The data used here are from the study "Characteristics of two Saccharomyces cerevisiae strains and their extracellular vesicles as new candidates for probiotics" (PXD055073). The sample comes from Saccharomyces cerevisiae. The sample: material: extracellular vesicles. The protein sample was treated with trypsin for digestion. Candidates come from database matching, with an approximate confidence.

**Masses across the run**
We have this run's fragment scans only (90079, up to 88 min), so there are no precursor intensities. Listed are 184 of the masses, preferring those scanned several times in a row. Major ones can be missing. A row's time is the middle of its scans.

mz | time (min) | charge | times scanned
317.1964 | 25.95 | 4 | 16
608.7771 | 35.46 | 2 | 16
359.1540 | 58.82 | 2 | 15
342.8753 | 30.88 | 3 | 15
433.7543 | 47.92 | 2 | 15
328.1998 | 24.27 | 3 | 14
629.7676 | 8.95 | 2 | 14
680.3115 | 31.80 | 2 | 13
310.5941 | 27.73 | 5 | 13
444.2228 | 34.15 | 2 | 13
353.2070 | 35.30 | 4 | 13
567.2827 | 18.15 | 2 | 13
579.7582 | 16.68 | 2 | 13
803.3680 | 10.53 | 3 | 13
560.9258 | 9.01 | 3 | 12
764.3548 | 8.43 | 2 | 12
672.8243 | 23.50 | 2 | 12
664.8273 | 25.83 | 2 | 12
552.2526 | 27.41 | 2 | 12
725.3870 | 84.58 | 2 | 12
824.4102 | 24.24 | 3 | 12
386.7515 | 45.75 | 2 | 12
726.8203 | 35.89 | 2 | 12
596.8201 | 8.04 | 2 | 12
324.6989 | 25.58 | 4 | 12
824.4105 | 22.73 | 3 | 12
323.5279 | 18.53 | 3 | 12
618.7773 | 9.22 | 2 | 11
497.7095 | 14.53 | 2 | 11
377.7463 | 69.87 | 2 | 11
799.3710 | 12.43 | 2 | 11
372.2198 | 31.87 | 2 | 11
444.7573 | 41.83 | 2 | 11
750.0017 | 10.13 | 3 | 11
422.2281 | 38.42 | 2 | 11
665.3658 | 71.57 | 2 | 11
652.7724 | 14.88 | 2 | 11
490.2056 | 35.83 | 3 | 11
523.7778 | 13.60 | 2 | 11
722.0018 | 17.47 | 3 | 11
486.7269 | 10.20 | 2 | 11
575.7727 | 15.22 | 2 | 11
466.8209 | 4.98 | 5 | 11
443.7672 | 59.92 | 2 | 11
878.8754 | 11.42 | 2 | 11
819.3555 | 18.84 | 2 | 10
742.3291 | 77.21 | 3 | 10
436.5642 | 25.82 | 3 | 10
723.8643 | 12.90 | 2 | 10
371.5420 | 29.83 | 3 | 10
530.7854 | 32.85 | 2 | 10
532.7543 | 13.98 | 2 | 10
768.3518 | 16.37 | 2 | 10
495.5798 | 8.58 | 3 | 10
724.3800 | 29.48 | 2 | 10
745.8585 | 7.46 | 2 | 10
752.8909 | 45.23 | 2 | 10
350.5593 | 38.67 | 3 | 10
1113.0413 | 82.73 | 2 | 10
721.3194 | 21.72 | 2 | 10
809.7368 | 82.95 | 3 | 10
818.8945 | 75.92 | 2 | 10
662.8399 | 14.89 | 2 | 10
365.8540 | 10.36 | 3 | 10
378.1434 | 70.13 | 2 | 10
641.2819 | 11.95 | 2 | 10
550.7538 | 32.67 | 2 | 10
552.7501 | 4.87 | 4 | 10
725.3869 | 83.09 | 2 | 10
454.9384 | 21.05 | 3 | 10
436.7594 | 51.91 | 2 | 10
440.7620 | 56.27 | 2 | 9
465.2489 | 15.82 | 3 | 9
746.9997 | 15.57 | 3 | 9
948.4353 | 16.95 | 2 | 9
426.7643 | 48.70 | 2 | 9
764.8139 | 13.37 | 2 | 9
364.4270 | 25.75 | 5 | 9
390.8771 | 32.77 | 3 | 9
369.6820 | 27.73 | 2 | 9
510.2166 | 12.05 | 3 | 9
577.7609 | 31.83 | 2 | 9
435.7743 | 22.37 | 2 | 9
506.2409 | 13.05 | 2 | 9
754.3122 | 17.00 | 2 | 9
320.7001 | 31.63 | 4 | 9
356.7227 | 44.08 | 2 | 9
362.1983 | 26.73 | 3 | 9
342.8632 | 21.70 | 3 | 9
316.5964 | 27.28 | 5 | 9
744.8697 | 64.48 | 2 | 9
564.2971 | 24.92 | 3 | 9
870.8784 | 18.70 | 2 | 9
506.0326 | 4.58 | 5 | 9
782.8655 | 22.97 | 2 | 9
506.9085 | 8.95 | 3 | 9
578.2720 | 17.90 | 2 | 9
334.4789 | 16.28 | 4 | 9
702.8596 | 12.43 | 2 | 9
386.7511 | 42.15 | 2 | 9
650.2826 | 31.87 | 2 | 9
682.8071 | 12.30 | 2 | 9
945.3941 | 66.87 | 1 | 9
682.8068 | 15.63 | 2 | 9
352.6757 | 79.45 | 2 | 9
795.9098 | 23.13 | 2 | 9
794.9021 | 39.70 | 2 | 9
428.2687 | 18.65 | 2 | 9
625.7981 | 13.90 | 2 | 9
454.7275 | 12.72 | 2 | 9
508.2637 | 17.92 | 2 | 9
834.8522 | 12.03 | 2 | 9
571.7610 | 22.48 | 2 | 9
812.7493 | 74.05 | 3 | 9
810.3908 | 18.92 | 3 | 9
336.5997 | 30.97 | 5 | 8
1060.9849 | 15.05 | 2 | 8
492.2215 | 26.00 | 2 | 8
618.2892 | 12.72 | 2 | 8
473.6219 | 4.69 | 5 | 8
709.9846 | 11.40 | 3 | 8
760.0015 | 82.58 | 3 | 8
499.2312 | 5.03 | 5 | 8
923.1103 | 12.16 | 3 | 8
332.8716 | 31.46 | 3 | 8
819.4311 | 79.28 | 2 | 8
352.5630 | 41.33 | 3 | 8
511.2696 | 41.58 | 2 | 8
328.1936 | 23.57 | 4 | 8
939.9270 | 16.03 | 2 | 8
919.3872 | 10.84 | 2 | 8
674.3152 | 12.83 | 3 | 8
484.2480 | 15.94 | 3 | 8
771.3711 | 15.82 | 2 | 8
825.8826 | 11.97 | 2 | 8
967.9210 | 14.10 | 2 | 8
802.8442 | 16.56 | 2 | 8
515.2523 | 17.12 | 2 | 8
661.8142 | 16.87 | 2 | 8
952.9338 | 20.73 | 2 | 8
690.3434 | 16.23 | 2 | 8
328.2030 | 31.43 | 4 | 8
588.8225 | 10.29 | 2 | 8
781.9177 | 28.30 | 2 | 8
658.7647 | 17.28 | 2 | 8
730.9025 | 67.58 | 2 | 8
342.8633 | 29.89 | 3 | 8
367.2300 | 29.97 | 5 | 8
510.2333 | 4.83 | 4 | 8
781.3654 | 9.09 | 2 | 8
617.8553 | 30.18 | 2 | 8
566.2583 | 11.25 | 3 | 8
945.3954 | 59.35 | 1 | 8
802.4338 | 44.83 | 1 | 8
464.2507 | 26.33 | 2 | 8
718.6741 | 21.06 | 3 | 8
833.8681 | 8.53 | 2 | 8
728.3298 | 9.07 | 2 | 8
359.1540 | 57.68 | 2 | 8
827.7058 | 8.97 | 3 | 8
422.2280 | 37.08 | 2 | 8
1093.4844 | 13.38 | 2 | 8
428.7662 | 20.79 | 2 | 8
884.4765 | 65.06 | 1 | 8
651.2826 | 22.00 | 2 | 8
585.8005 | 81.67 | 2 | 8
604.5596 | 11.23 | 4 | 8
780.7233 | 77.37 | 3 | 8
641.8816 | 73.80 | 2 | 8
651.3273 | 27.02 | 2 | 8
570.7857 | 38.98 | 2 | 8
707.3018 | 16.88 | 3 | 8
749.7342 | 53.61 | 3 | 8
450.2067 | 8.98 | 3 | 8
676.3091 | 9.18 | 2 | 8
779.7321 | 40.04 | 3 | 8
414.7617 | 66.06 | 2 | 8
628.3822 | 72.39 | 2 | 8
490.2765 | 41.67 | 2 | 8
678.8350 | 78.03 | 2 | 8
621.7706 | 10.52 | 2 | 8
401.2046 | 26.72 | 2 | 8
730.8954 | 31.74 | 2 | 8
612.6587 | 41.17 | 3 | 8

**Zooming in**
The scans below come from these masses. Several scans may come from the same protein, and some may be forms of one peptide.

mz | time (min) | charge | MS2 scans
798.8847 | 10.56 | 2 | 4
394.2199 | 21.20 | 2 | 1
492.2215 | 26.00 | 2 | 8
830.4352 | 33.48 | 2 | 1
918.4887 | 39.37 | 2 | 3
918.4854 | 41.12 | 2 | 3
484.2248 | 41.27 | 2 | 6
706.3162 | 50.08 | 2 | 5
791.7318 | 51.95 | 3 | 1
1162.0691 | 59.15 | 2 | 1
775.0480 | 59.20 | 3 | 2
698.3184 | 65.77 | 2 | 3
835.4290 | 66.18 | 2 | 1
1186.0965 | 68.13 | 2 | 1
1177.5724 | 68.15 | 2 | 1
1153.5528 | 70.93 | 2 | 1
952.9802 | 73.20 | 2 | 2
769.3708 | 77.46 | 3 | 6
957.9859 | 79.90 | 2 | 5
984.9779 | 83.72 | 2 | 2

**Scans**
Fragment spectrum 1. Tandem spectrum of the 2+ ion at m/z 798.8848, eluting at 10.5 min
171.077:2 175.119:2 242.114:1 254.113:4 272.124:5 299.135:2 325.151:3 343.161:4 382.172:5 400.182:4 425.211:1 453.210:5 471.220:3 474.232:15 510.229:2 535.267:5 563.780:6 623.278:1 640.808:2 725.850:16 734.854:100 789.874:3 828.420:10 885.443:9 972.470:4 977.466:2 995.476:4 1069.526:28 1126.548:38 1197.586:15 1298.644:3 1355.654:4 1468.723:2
Plausible peptides: no reliable match

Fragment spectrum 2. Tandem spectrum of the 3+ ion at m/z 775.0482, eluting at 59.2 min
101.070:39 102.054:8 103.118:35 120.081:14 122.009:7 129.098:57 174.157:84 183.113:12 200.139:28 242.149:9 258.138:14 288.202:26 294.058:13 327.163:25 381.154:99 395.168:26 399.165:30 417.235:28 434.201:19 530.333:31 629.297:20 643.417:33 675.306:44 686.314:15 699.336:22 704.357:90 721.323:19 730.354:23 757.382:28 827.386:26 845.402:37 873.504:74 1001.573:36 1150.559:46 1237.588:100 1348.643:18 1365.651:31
Plausible peptides: {"QVVSSSEQLQSC(+45.99)QTEIIELR": "90%"}
Fragment ions: y2 288.202, y4 530.333, y5 643.417, y7 873.504, y8 1001.573, y9 1150.559, y10 1237.588, y11 1365.651, b8 845.402, y11-NH3 1348.643, b7-H2O 699.336, b8-H2O 827.386, a1 101.070, a2 200.139, int. QL 242.149, imm E 102.054

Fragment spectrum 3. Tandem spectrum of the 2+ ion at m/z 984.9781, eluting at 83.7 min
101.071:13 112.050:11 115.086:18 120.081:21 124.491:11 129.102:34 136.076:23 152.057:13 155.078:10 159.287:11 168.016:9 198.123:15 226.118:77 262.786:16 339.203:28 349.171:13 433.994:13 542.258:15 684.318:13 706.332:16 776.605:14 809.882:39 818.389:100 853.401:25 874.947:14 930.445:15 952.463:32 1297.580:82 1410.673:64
Plausible peptides: {"YGLPQLSEEVFDELSDK": "99%"}
From: Protein disulfide-isomerase (PDI1, A6ZTE9)
Fragment ions: y3 349.171, y6 706.332, y7 853.401, y8 952.463, y11 1297.580, y12 1410.673, y14 2+ 818.389, y15 2+ 874.947, y1-H2O 129.102, y14-NH3 2+ 809.882, b5-NH3 542.258, int. PQ-CO 198.123, int. PQ 226.118, int. LPQ 339.203, int. PQLSEE 684.318, imm Q 101.071, imm F 120.081, imm Y 136.076

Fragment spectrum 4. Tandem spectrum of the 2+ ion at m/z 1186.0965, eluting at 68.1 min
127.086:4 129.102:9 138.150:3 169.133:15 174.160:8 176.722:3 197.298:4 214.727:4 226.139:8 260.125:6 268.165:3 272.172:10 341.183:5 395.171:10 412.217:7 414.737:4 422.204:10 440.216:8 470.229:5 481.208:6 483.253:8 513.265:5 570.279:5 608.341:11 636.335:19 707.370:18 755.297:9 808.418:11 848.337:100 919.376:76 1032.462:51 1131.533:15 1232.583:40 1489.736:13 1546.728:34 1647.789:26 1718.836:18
Plausible peptides: {"QIASGPVATGGSITVLAPDSC(+45.99)QPR": "90%"}
Fragment ions: y2 272.172, y7 848.337, y8 919.376, y9 1032.462, y10 1131.533, y11 1232.583, y14 1489.736, y15 1546.728, y16 1647.789, y17 1718.836, b5-NH3 440.216, b7-NH3 636.335, b8-NH3 707.370, b9-NH3 808.418, int. PVA 268.165, int. SGPV 341.183

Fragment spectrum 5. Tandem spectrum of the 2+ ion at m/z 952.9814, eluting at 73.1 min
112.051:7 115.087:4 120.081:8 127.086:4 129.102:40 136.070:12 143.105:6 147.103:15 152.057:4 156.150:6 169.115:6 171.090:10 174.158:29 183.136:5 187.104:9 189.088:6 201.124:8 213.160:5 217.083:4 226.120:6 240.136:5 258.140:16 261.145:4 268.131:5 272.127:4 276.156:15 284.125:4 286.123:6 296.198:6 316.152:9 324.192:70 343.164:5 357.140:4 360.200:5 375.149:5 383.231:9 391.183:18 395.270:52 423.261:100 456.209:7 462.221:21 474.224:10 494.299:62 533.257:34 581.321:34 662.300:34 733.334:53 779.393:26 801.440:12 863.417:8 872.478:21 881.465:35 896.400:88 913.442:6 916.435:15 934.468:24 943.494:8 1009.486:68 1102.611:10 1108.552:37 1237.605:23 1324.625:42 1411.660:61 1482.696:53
Plausible peptides: {"(-17.03)-QVLVASSEVLYAEAADEK": "99%"}
From: Peptidyl-prolyl cis-trans isomerase CPR6 (CPR6, P53691)
Fragment ions: y2 276.156, y3 391.183, y4 462.221, y5 533.257, y6 662.300, y7 733.334, y8 896.400, y9 1009.486, y10 1108.552, y11 1237.605, y12 1324.625, y13 1411.660, y14 1482.696, b3 324.192, b4 423.261, b5 494.299, y1-H2O 129.102, b8-H2O 779.393, a3 296.198, int. SE-CO 189.088, int. VL 213.160, int. SE 217.083, int. AEA 272.127, int. SEV 316.152, int. AEAA 343.164, int. ASSE 375.149

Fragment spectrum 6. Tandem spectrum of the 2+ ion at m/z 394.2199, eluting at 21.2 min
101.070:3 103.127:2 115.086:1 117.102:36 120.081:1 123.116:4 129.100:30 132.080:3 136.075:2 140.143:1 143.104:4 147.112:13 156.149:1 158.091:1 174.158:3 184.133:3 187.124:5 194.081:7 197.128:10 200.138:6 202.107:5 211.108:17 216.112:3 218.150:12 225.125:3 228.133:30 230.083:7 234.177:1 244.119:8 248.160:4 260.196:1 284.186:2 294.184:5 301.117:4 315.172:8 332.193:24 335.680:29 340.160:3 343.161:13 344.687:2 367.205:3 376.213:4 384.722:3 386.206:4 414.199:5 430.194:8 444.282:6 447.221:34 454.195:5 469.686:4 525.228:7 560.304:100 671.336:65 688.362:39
Plausible peptides: {"VQIDNAK": "99%"}
Fragment ions: y1 147.112, y2 218.150, y3 332.193, y4 447.221, y5 560.304, y6 688.362, y6 2+ 344.687, b2 228.133, y4-NH3 430.194, y6-NH3 671.336, y6-H2O 2+ 335.680, b2-NH3 211.108, a2 200.138, int. IDN 343.161, int. IDNA 414.199, imm Q 101.070

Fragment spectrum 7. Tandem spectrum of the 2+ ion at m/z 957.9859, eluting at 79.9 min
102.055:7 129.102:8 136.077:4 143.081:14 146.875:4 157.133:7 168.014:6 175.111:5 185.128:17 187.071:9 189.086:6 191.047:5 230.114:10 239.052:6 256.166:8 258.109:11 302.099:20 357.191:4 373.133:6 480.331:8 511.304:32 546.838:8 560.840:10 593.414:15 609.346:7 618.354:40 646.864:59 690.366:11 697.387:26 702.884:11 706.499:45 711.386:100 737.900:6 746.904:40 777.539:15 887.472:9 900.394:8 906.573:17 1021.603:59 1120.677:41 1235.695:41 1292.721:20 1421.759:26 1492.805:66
Plausible peptides: {"RPLLIIAEDVDGEALAAC(+45.99)": "99%"}
From: Heat shock protein 60, mitochondrial (HSP60, P19882)
Fragment ions: y1 168.014, y2 239.052, b4 480.331, b5 593.414, b6 706.499, b7 777.539, b8 906.573, b9 1021.603, b9 2+ 511.304, b10 1120.677, b10 2+ 560.840, b11 1235.695, b11 2+ 618.354, b12 1292.721, b12 2+ 646.864, b13 1421.759, b13 2+ 711.386, b14 1492.805, b14 2+ 746.904, b11-H2O 2+ 609.346, b14-H2O 2+ 737.900, int. AA 143.081, int. IA-CO 157.133, int. IA 185.128, int. GE 187.071, int. ALA 256.166, int. GEA 258.109, int. DGE 302.099, int. DGEA 373.133, imm E 102.055

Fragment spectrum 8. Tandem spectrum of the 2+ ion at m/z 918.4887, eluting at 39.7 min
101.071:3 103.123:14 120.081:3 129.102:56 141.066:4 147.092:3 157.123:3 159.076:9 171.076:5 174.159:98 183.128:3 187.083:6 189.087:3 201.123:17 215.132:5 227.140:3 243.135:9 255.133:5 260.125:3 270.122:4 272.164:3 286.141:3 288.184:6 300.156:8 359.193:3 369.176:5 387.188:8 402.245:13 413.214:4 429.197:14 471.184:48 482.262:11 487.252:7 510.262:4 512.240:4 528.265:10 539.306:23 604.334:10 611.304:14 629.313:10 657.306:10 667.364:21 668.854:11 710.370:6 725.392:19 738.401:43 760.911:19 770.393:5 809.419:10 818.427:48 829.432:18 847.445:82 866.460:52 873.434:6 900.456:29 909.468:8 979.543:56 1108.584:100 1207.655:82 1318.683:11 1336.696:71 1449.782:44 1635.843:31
Plausible peptides: {"TVN(+0.98)ALEVELQAQHNLR": "99%"}
Fragment ions: y3 402.245, y4 539.306, y5 667.364, y6 738.401, y7 866.460, y8 979.543, y9 1108.584, y10 1207.655, y10 2+ 604.334, y11 1336.696, y11 2+ 668.854, y12 1449.782, y12 2+ 725.392, y13 2+ 760.911, y14 1635.843, y14 2+ 818.427, b2 201.123, b4 387.188, b6 629.313, y11-H2O 1318.683, y14-H2O 2+ 809.419, b4-H2O 369.176, b5-H2O 482.262, b6-H2O 611.304, b7-H2O 710.370, a4 359.193, int. LE 243.135, int. VN(+0.98)A 286.141, int. N(+0.98)AL 300.156, int. N(+0.98)ALE 429.197, imm Q 101.071

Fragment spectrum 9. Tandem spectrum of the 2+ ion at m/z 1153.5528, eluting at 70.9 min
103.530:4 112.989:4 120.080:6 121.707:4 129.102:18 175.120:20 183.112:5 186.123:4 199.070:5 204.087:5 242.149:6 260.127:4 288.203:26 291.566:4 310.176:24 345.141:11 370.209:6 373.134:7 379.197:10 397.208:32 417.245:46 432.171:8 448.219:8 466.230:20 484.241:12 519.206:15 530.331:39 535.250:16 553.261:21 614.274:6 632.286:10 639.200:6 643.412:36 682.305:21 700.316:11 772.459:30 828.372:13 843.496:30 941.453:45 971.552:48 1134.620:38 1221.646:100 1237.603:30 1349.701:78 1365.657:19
Relative to scan 2, the neutral mass is about 17.03 Da lighter. Recurring here: that scan's y2, y4, y5, y10 and y11. Moved by the same mass: that scan's b8 to 828.372.
Plausible peptides: {"(-17.03)-QVVSSSEQLQSC(+45.99)QTEIIELR": "99%"}
Fragment ions: y1 175.120, y2 288.203, y3 417.245, y4 530.331, y5 643.412, y6 772.459, y10 1237.603, y11 1365.657, b3 310.176, b4 397.208, b5 484.241, b7 700.316, b8 828.372, b9 941.453, b4-H2O 379.197, b5-H2O 466.230, b6-H2O 553.261, b7-H2O 682.305, a2 183.112, int. QL 242.149, int. SEQ 345.141, int. QLQ 370.209, int. SSEQ 432.171

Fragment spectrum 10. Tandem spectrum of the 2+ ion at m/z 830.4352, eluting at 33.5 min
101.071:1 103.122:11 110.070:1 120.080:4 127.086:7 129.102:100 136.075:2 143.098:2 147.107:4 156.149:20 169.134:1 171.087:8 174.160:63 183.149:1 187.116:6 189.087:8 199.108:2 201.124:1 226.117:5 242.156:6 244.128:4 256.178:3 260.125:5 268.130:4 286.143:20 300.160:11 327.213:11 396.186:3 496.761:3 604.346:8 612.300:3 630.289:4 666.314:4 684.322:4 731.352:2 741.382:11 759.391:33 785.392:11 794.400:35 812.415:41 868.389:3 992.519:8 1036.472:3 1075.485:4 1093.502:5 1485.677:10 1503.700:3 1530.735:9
Plausible peptides: no confident match

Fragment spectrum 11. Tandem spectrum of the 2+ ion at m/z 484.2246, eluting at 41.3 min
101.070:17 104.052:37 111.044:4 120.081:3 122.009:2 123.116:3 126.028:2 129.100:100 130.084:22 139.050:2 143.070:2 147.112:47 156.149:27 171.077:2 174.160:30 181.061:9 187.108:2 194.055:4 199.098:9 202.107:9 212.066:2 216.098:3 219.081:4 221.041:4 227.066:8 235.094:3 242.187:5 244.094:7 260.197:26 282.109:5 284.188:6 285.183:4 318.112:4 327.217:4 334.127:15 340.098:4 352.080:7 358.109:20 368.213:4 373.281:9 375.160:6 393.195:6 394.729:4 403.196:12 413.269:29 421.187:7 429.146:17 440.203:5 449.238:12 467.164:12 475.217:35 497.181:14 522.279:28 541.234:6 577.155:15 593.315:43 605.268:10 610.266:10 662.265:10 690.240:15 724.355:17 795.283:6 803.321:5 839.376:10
Plausible peptides: {"QDMAC(+45.99)LLK": "99%"}
Fragment ions: y1 147.112, y2 260.197, y3 373.281, y4 522.279, y5 593.315, y6 724.355, y7 839.376, b2 244.094, y1-NH3 130.084, y2-H2O 242.187, b2-NH3 227.066, b3-NH3 358.109, b4-NH3 429.146, b5-H2O 577.155, b6-H2O 690.240, b7-H2O 803.321, a1 101.070, a2 216.098, p-H2O 2+ 475.217, int. AC(+45.99) 221.041, int. DMA 318.112, int. AC(+45.99)L 334.127, int. MAC(+45.99) 352.080, imm M 104.052

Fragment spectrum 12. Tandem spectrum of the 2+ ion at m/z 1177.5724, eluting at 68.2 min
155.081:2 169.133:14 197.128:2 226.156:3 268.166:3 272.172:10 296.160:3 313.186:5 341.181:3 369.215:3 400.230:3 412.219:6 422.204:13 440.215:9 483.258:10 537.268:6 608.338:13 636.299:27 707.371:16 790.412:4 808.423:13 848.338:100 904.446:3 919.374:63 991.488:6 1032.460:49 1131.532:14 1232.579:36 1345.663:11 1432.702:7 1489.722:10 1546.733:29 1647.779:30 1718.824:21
Relative to scan 4, this peptide measures about 17.05 Da lighter. Shared peaks include that scan's y8, y9, y10, y11, y14, y15, y16 and y17.
Plausible peptides: {"(-17.03)-QIASGPVATGGSITVLAPDSC(+45.99)QPR": "99%"}
Fragment ions: y2 272.172, y3 400.230, y7 848.338, y8 919.374, y9 1032.460, y10 1131.532, y11 1232.579, y12 1345.663, y13 1432.702, y14 1489.722, y15 1546.733, y16 1647.779, y17 1718.824, b3 296.160, b5 440.215, b6 537.268, b8 707.371, b9 808.423, b5-H2O 422.204, b9-H2O 790.412, b11-H2O 904.446, b12-H2O 991.488, a2 197.128, a3 268.166, a5 412.219, int. GP 155.081, int. SGPV 341.181, int. PVAT 369.215, int. PVATGG 483.258

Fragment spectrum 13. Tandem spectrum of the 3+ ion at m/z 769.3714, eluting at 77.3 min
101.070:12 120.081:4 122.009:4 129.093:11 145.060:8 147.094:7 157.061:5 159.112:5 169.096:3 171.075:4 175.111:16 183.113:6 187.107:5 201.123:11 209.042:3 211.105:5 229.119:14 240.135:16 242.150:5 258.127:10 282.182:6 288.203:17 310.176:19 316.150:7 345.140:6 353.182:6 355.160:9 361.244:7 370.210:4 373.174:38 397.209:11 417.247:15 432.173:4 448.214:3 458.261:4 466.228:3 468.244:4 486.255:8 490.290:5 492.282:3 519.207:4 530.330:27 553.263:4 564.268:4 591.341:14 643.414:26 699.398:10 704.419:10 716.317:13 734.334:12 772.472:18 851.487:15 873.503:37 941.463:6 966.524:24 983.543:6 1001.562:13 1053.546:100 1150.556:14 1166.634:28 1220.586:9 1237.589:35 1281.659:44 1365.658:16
The same neutral mass as scan 9, in a different charge state, but 6 min later. Recurring here: scan 9's b4, b9, y2, y3, y4, y5, y10 and y11.
Plausible peptides: {"(-17.03)-QVVSSSEQLQSC(+45.99)QTEIIELR": "99%"}
Fragment ions: y2 288.203, y3 417.247, y4 530.330, y5 643.414, y7 873.503, y8 1001.562, y9 1150.556, y10 1237.589, y11 1365.658, b2 211.105, b3 310.176, b4 397.209, b9 941.463, y8-H2O 2+ 492.282, b5-H2O 466.228, b6-H2O 553.263, a2 183.113, a3 282.182, int. SEQ 345.140, int. QLQ 370.210, int. SSEQ 432.173, imm Q 101.070
Further peaks fit a co-eluting peptide: GSIDISDFLTETIK, charge 2, m/z 769.90; its peaks: b2 145.060, y3 361.244, b4 373.174, b5 486.255, y4 490.290, y6 704.419, y7 851.487, y9 1053.546, y10 1166.634, y11 1281.659

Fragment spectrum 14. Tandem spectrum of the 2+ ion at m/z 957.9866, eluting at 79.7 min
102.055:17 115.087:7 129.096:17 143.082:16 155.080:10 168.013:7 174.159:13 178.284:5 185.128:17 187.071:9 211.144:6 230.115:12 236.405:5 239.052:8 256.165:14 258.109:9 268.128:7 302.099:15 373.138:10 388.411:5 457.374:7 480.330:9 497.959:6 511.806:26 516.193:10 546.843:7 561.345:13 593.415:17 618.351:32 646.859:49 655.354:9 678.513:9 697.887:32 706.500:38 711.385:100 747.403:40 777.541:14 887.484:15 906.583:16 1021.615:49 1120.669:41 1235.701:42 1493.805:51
The same precursor as scan 7 and at about the same time. Shared peaks include that scan's b9, b10, b11, b11 2+, b12 2+, b13 2+, y1 and y2.
Plausible peptides: {"RPLLIIAEDVDGEALAAC(+45.99)": "99%"}
From: Heat shock protein 60, mitochondrial (HSP60, P19882)
Fragment ions: y1 168.013, y2 239.052, b4 480.330, b5 593.415, b6 706.500, b7 777.541, b8 906.583, b9 1021.615, b10 1120.669, b11 1235.701, b11 2+ 618.351, b12 2+ 646.859, b13 2+ 711.385, int. AA-CO 115.087, int. AA 143.082, int. IA 185.128, int. GE 187.071, int. PL 211.144, int. ALA 256.165, int. GEA 258.109, int. DGE 302.099, int. DGEA 373.138, imm E 102.055

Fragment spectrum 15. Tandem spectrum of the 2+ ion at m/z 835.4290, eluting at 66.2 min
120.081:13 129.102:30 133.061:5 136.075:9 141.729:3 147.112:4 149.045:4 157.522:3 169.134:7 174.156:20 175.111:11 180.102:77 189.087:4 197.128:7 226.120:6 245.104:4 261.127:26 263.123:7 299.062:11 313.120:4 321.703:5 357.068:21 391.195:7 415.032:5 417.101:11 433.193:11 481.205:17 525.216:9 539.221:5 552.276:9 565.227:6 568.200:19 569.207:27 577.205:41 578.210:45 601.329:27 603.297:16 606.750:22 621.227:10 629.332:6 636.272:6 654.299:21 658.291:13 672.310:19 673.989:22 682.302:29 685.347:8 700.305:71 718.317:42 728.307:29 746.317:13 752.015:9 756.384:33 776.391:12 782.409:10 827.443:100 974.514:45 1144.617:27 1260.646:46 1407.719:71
Plausible peptides: unidentified

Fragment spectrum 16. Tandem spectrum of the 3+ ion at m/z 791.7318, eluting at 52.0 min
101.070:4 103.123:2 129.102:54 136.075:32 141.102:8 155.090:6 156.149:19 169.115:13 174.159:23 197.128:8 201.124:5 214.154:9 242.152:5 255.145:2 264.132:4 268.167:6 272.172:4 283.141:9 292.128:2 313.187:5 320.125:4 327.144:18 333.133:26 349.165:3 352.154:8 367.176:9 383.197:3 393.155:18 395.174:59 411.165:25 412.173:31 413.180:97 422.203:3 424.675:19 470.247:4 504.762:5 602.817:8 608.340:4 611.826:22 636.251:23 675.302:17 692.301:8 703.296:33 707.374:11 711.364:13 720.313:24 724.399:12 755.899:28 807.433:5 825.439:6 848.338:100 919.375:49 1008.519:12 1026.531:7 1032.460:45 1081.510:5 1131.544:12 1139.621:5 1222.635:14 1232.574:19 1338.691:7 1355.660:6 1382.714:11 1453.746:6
Plausible peptides: {"QIASGPVATGGSITVLAPDSC(+45.99)QPR picked at isotope +2": "99%"}
Fragment ions: y2 272.172, y5 636.251, y7 848.338, y7 2+ 424.675, y8 919.375, y9 1032.460, y10 1131.544, y11 1232.574, b2 242.152, b3 313.187, b8 724.399, b9 825.439, b12 1026.531, b13 1139.621, y2-NH3 255.145, b4-NH3 383.197, b8-NH3 707.374, b9-H2O 807.433, b12-H2O 1008.519, b14-H2O 1222.635, a1 101.070, a2 214.154, int. PVA 268.167

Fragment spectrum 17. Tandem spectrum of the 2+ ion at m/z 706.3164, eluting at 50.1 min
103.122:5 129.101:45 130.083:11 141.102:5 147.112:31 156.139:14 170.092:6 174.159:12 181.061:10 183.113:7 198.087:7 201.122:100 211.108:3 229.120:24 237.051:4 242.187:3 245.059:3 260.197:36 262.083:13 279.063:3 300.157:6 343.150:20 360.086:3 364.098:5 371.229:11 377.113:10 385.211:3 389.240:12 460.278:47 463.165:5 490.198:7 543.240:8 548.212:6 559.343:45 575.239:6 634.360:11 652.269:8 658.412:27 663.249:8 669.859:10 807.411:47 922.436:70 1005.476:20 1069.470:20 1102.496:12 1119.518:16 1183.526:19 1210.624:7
Plausible peptides: {"DLNM(+15.99)DC(+45.99)VVAEIK": "99%"}
Fragment ions: y1 147.112, y2 260.197, y3 389.240, y4 460.278, y5 559.343, y6 658.412, y7 807.411, y8 922.436, y9 1069.470, y10 1183.526, b2 229.120, b4 490.198, y1-H2O 129.101, y2-H2O 242.187, y3-H2O 371.229, y9-CH4SO 1005.476, y10-CH4SO 1119.518, b2-H2O 211.108, a2 201.122, int. VAE 300.157, int. DC(+45.99)V 364.098, int. NM(+15.99)D 377.113, int. DC(+45.99)VV 463.165

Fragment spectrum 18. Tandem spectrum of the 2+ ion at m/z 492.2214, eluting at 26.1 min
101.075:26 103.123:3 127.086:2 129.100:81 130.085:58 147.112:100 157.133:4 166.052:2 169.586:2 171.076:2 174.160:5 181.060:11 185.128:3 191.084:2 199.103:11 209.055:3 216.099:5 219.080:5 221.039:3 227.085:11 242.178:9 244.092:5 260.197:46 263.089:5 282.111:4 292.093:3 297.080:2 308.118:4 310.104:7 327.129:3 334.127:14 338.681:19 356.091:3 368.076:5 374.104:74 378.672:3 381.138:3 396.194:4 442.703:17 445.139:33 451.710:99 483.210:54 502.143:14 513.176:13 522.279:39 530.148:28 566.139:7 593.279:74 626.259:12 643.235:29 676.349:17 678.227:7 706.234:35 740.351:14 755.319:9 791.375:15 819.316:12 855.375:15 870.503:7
Relative to scan 11, this peptide measures about 15.99 Da heavier. Shared peaks include scan 11's b2, y1, y2 and y4. Moved by the same mass: scan 11's y6 to 740.351, y7 to 855.375.
Plausible peptides: {"QDM(+15.99)AC(+45.99)LLK": "99%"}
Fragment ions: y1 147.112, y2 260.197, y4 522.279, y6 740.351, y7 855.375, b2 244.092, y1-NH3 130.085, y6-CH4SO 676.349, y7-CH4SO 791.375, b3-CH4SO 327.129, b3-NH3 374.104, b4-NH3 445.139, b6-H2O 706.234, b7-H2O 819.316, a2 216.099, p-H2O 2+ 483.210, int. M(+15.99)A-CO 191.084, int. M(+15.99)A 219.080, int. AC(+45.99) 221.039, int. C(+45.99)L 263.089, int. AC(+45.99)L 334.127, int. M(+15.99)AC(+45.99) 368.076

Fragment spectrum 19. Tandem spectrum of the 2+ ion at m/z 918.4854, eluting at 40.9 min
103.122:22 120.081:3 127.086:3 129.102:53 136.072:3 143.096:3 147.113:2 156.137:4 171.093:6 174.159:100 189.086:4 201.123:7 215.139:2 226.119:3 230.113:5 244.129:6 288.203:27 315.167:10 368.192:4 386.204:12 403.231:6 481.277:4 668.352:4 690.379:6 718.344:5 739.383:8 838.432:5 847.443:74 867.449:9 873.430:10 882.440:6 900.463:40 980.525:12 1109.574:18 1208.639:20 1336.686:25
Plausible peptides: {"TVNALEVELQAQHN(+0.98)LR": "98%"}
Fragment ions: y2 288.203, y3 403.231, y5 668.352, y6 739.383, y7 867.449, y8 980.525, y9 1109.574, y10 1208.639, b2 201.123, b3 315.167, b4 386.204, b4-H2O 368.192, b5-H2O 481.277, b8-H2O 838.432

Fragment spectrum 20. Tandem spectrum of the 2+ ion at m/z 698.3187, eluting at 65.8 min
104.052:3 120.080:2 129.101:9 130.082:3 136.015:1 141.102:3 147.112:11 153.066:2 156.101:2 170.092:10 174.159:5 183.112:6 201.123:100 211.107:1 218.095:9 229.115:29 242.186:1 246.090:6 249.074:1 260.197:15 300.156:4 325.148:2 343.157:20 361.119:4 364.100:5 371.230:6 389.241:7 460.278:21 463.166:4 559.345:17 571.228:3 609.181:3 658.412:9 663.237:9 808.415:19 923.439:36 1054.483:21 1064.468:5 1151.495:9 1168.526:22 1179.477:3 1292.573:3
Against scan 17, this peptide measures about 16.00 Da lighter. Recurring here: that scan's b2, y1, y2, y3, y4, y5 and y6.
Plausible peptides: {"DLNMDC(+45.99)VVAEIK": "99%"}
Fragment ions: y1 147.112, y2 260.197, y3 389.241, y4 460.278, y5 559.345, y6 658.412, b2 229.115, b3 343.157, y1-H2O 129.101, y2-H2O 242.186, y3-H2O 371.230, b2-H2O 211.107, b3-H2O 325.148, b5-H2O 571.228, a2 201.123, int. NM-CO 218.095, int. NM 246.090, int. C(+45.99)V 249.074, int. VAE 300.156, int. NMD 361.119, int. DC(+45.99)V 364.100, int. DC(+45.99)VV 463.166, imm M 104.052

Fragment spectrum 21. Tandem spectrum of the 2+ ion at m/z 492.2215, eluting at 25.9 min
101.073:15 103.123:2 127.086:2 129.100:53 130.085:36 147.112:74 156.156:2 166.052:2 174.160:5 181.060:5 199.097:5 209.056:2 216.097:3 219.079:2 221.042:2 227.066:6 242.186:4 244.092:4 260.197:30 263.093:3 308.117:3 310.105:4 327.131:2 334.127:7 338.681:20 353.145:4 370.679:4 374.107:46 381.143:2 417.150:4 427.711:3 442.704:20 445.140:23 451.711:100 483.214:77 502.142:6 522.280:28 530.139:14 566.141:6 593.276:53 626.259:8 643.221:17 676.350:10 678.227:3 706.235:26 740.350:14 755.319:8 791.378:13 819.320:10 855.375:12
Same precursor as scan 18 and at about the same time. The peaks in common include scan 18's b2, y1, y2, y4, y6 and y7.
Plausible peptides: {"QDM(+15.99)AC(+45.99)LLK": "99%"}
Fragment ions: y1 147.112, y2 260.197, y4 522.280, y6 740.350, y6 2+ 370.679, y7 855.375, b2 244.092, y1-NH3 130.085, y2-H2O 242.186, y6-CH4SO 676.350, y6-CH4SO 2+ 338.681, y7-CH4SO 791.378, b2-NH3 227.066, b3-CH4SO 327.131, b4-NH3 445.140, b6-H2O 706.235, b7-H2O 819.320, a2 216.097, p-H2O 2+ 483.214, int. M(+15.99)A 219.079, int. AC(+45.99) 221.042, int. AC(+45.99)L 334.127

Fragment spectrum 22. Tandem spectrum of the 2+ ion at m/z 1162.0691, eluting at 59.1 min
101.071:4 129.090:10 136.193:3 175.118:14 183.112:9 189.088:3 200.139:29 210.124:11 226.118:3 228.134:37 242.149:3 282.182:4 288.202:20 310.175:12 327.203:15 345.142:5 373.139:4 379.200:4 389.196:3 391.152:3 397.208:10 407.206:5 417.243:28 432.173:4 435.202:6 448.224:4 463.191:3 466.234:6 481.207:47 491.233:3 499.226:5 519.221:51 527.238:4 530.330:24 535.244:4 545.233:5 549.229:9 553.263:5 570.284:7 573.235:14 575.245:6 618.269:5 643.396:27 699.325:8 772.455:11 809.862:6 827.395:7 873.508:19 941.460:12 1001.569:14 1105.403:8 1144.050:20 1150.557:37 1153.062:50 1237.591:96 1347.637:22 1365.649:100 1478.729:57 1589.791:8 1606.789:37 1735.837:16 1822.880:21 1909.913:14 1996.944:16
Same neutral mass as scan 2, at another charge and at about the same time. Shared peaks include scan 2's y2, y4, y7, y8, y9, y10 and y11.
Plausible peptides: {"QVVSSSEQLQSC(+45.99)QTEIIELR": "99%"}
Fragment ions: y1 175.118, y2 288.202, y3 417.243, y4 530.330, y6 772.455, y7 873.508, y8 1001.569, y9 1150.557, y10 1237.591, y11 1365.649, y12 1478.729, y13 1606.789, y14 1735.837, y15 1822.880, y16 1909.913, y17 1996.944, b2 228.134, b3 327.203, y11-H2O 1347.637, y13-NH3 1589.791, b2-H2O 210.124, b3-NH3 310.175, b4-NH3 397.208, b6-H2O 570.284, b7-H2O 699.325, b8-H2O 827.395, b9-NH3 941.460, a1 101.071, a2 200.139, p-H2O 2+ 1153.062, int. QL 242.149, int. SEQ 345.142, int. SSEQ 432.173

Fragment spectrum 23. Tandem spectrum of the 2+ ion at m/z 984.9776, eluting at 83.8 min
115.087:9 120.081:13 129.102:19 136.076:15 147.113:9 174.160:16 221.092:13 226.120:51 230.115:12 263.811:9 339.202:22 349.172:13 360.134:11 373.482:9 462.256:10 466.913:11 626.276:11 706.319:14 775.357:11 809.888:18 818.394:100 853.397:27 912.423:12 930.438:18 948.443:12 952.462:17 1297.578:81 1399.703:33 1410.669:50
Same precursor as scan 3 and at about the same time. Recurring here: that scan's y3, y6, y7, y8, y11, y12 and y14 2+.
Plausible peptides: {"YGLPQLSEEVFDELSDK": "99%"}
From: Protein disulfide-isomerase (PDI1, A6ZTE9)
Fragment ions: y1 147.113, y3 349.172, y4 462.256, y6 706.319, y7 853.397, y8 952.462, y11 1297.578, y12 1410.669, y14 2+ 818.394, b2 221.092, y1-H2O 129.102, y14-NH3 2+ 809.888, int. PQ 226.120, int. LPQ 339.202, imm F 120.081, imm Y 136.076

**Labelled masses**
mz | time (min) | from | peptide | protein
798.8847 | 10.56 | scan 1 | unknown | -
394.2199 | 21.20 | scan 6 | VQIDNAK | -
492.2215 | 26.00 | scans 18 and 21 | QDM(+15.99)AC(+45.99)LLK | -
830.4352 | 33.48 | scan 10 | unknown | -
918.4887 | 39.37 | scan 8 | TVN(+0.98)ALEVELQAQHNLR | -
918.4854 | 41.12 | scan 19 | TVNALEVELQAQHN(+0.98)LR | -
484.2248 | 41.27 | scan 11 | QDMAC(+45.99)LLK | -
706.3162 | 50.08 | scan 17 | DLNM(+15.99)DC(+45.99)VVAEIK | -
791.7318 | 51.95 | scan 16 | QIASGPVATGGSITVLAPDSC(+45.99)QPR picked at isotope +2 | -
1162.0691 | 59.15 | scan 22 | QVVSSSEQLQSC(+45.99)QTEIIELR | -
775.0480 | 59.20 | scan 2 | QVVSSSEQLQSC(+45.99)QTEIIELR | -
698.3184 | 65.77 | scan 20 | DLNMDC(+45.99)VVAEIK | -
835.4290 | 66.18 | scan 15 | unknown | -
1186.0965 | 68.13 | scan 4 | QIASGPVATGGSITVLAPDSC(+45.99)QPR | -
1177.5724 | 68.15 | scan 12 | (-17.03)-QIASGPVATGGSITVLAPDSC(+45.99)QPR | -
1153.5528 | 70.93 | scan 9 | (-17.03)-QVVSSSEQLQSC(+45.99)QTEIIELR | -
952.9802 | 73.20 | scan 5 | (-17.03)-QVLVASSEVLYAEAADEK | CPR6
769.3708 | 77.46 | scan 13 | (-17.03)-QVVSSSEQLQSC(+45.99)QTEIIELR | -
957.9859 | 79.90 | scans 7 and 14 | RPLLIIAEDVDGEALAAC(+45.99) | HSP60
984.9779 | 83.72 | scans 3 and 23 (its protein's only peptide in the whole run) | YGLPQLSEEVFDELSDK | PDI1 (rests on one peptide)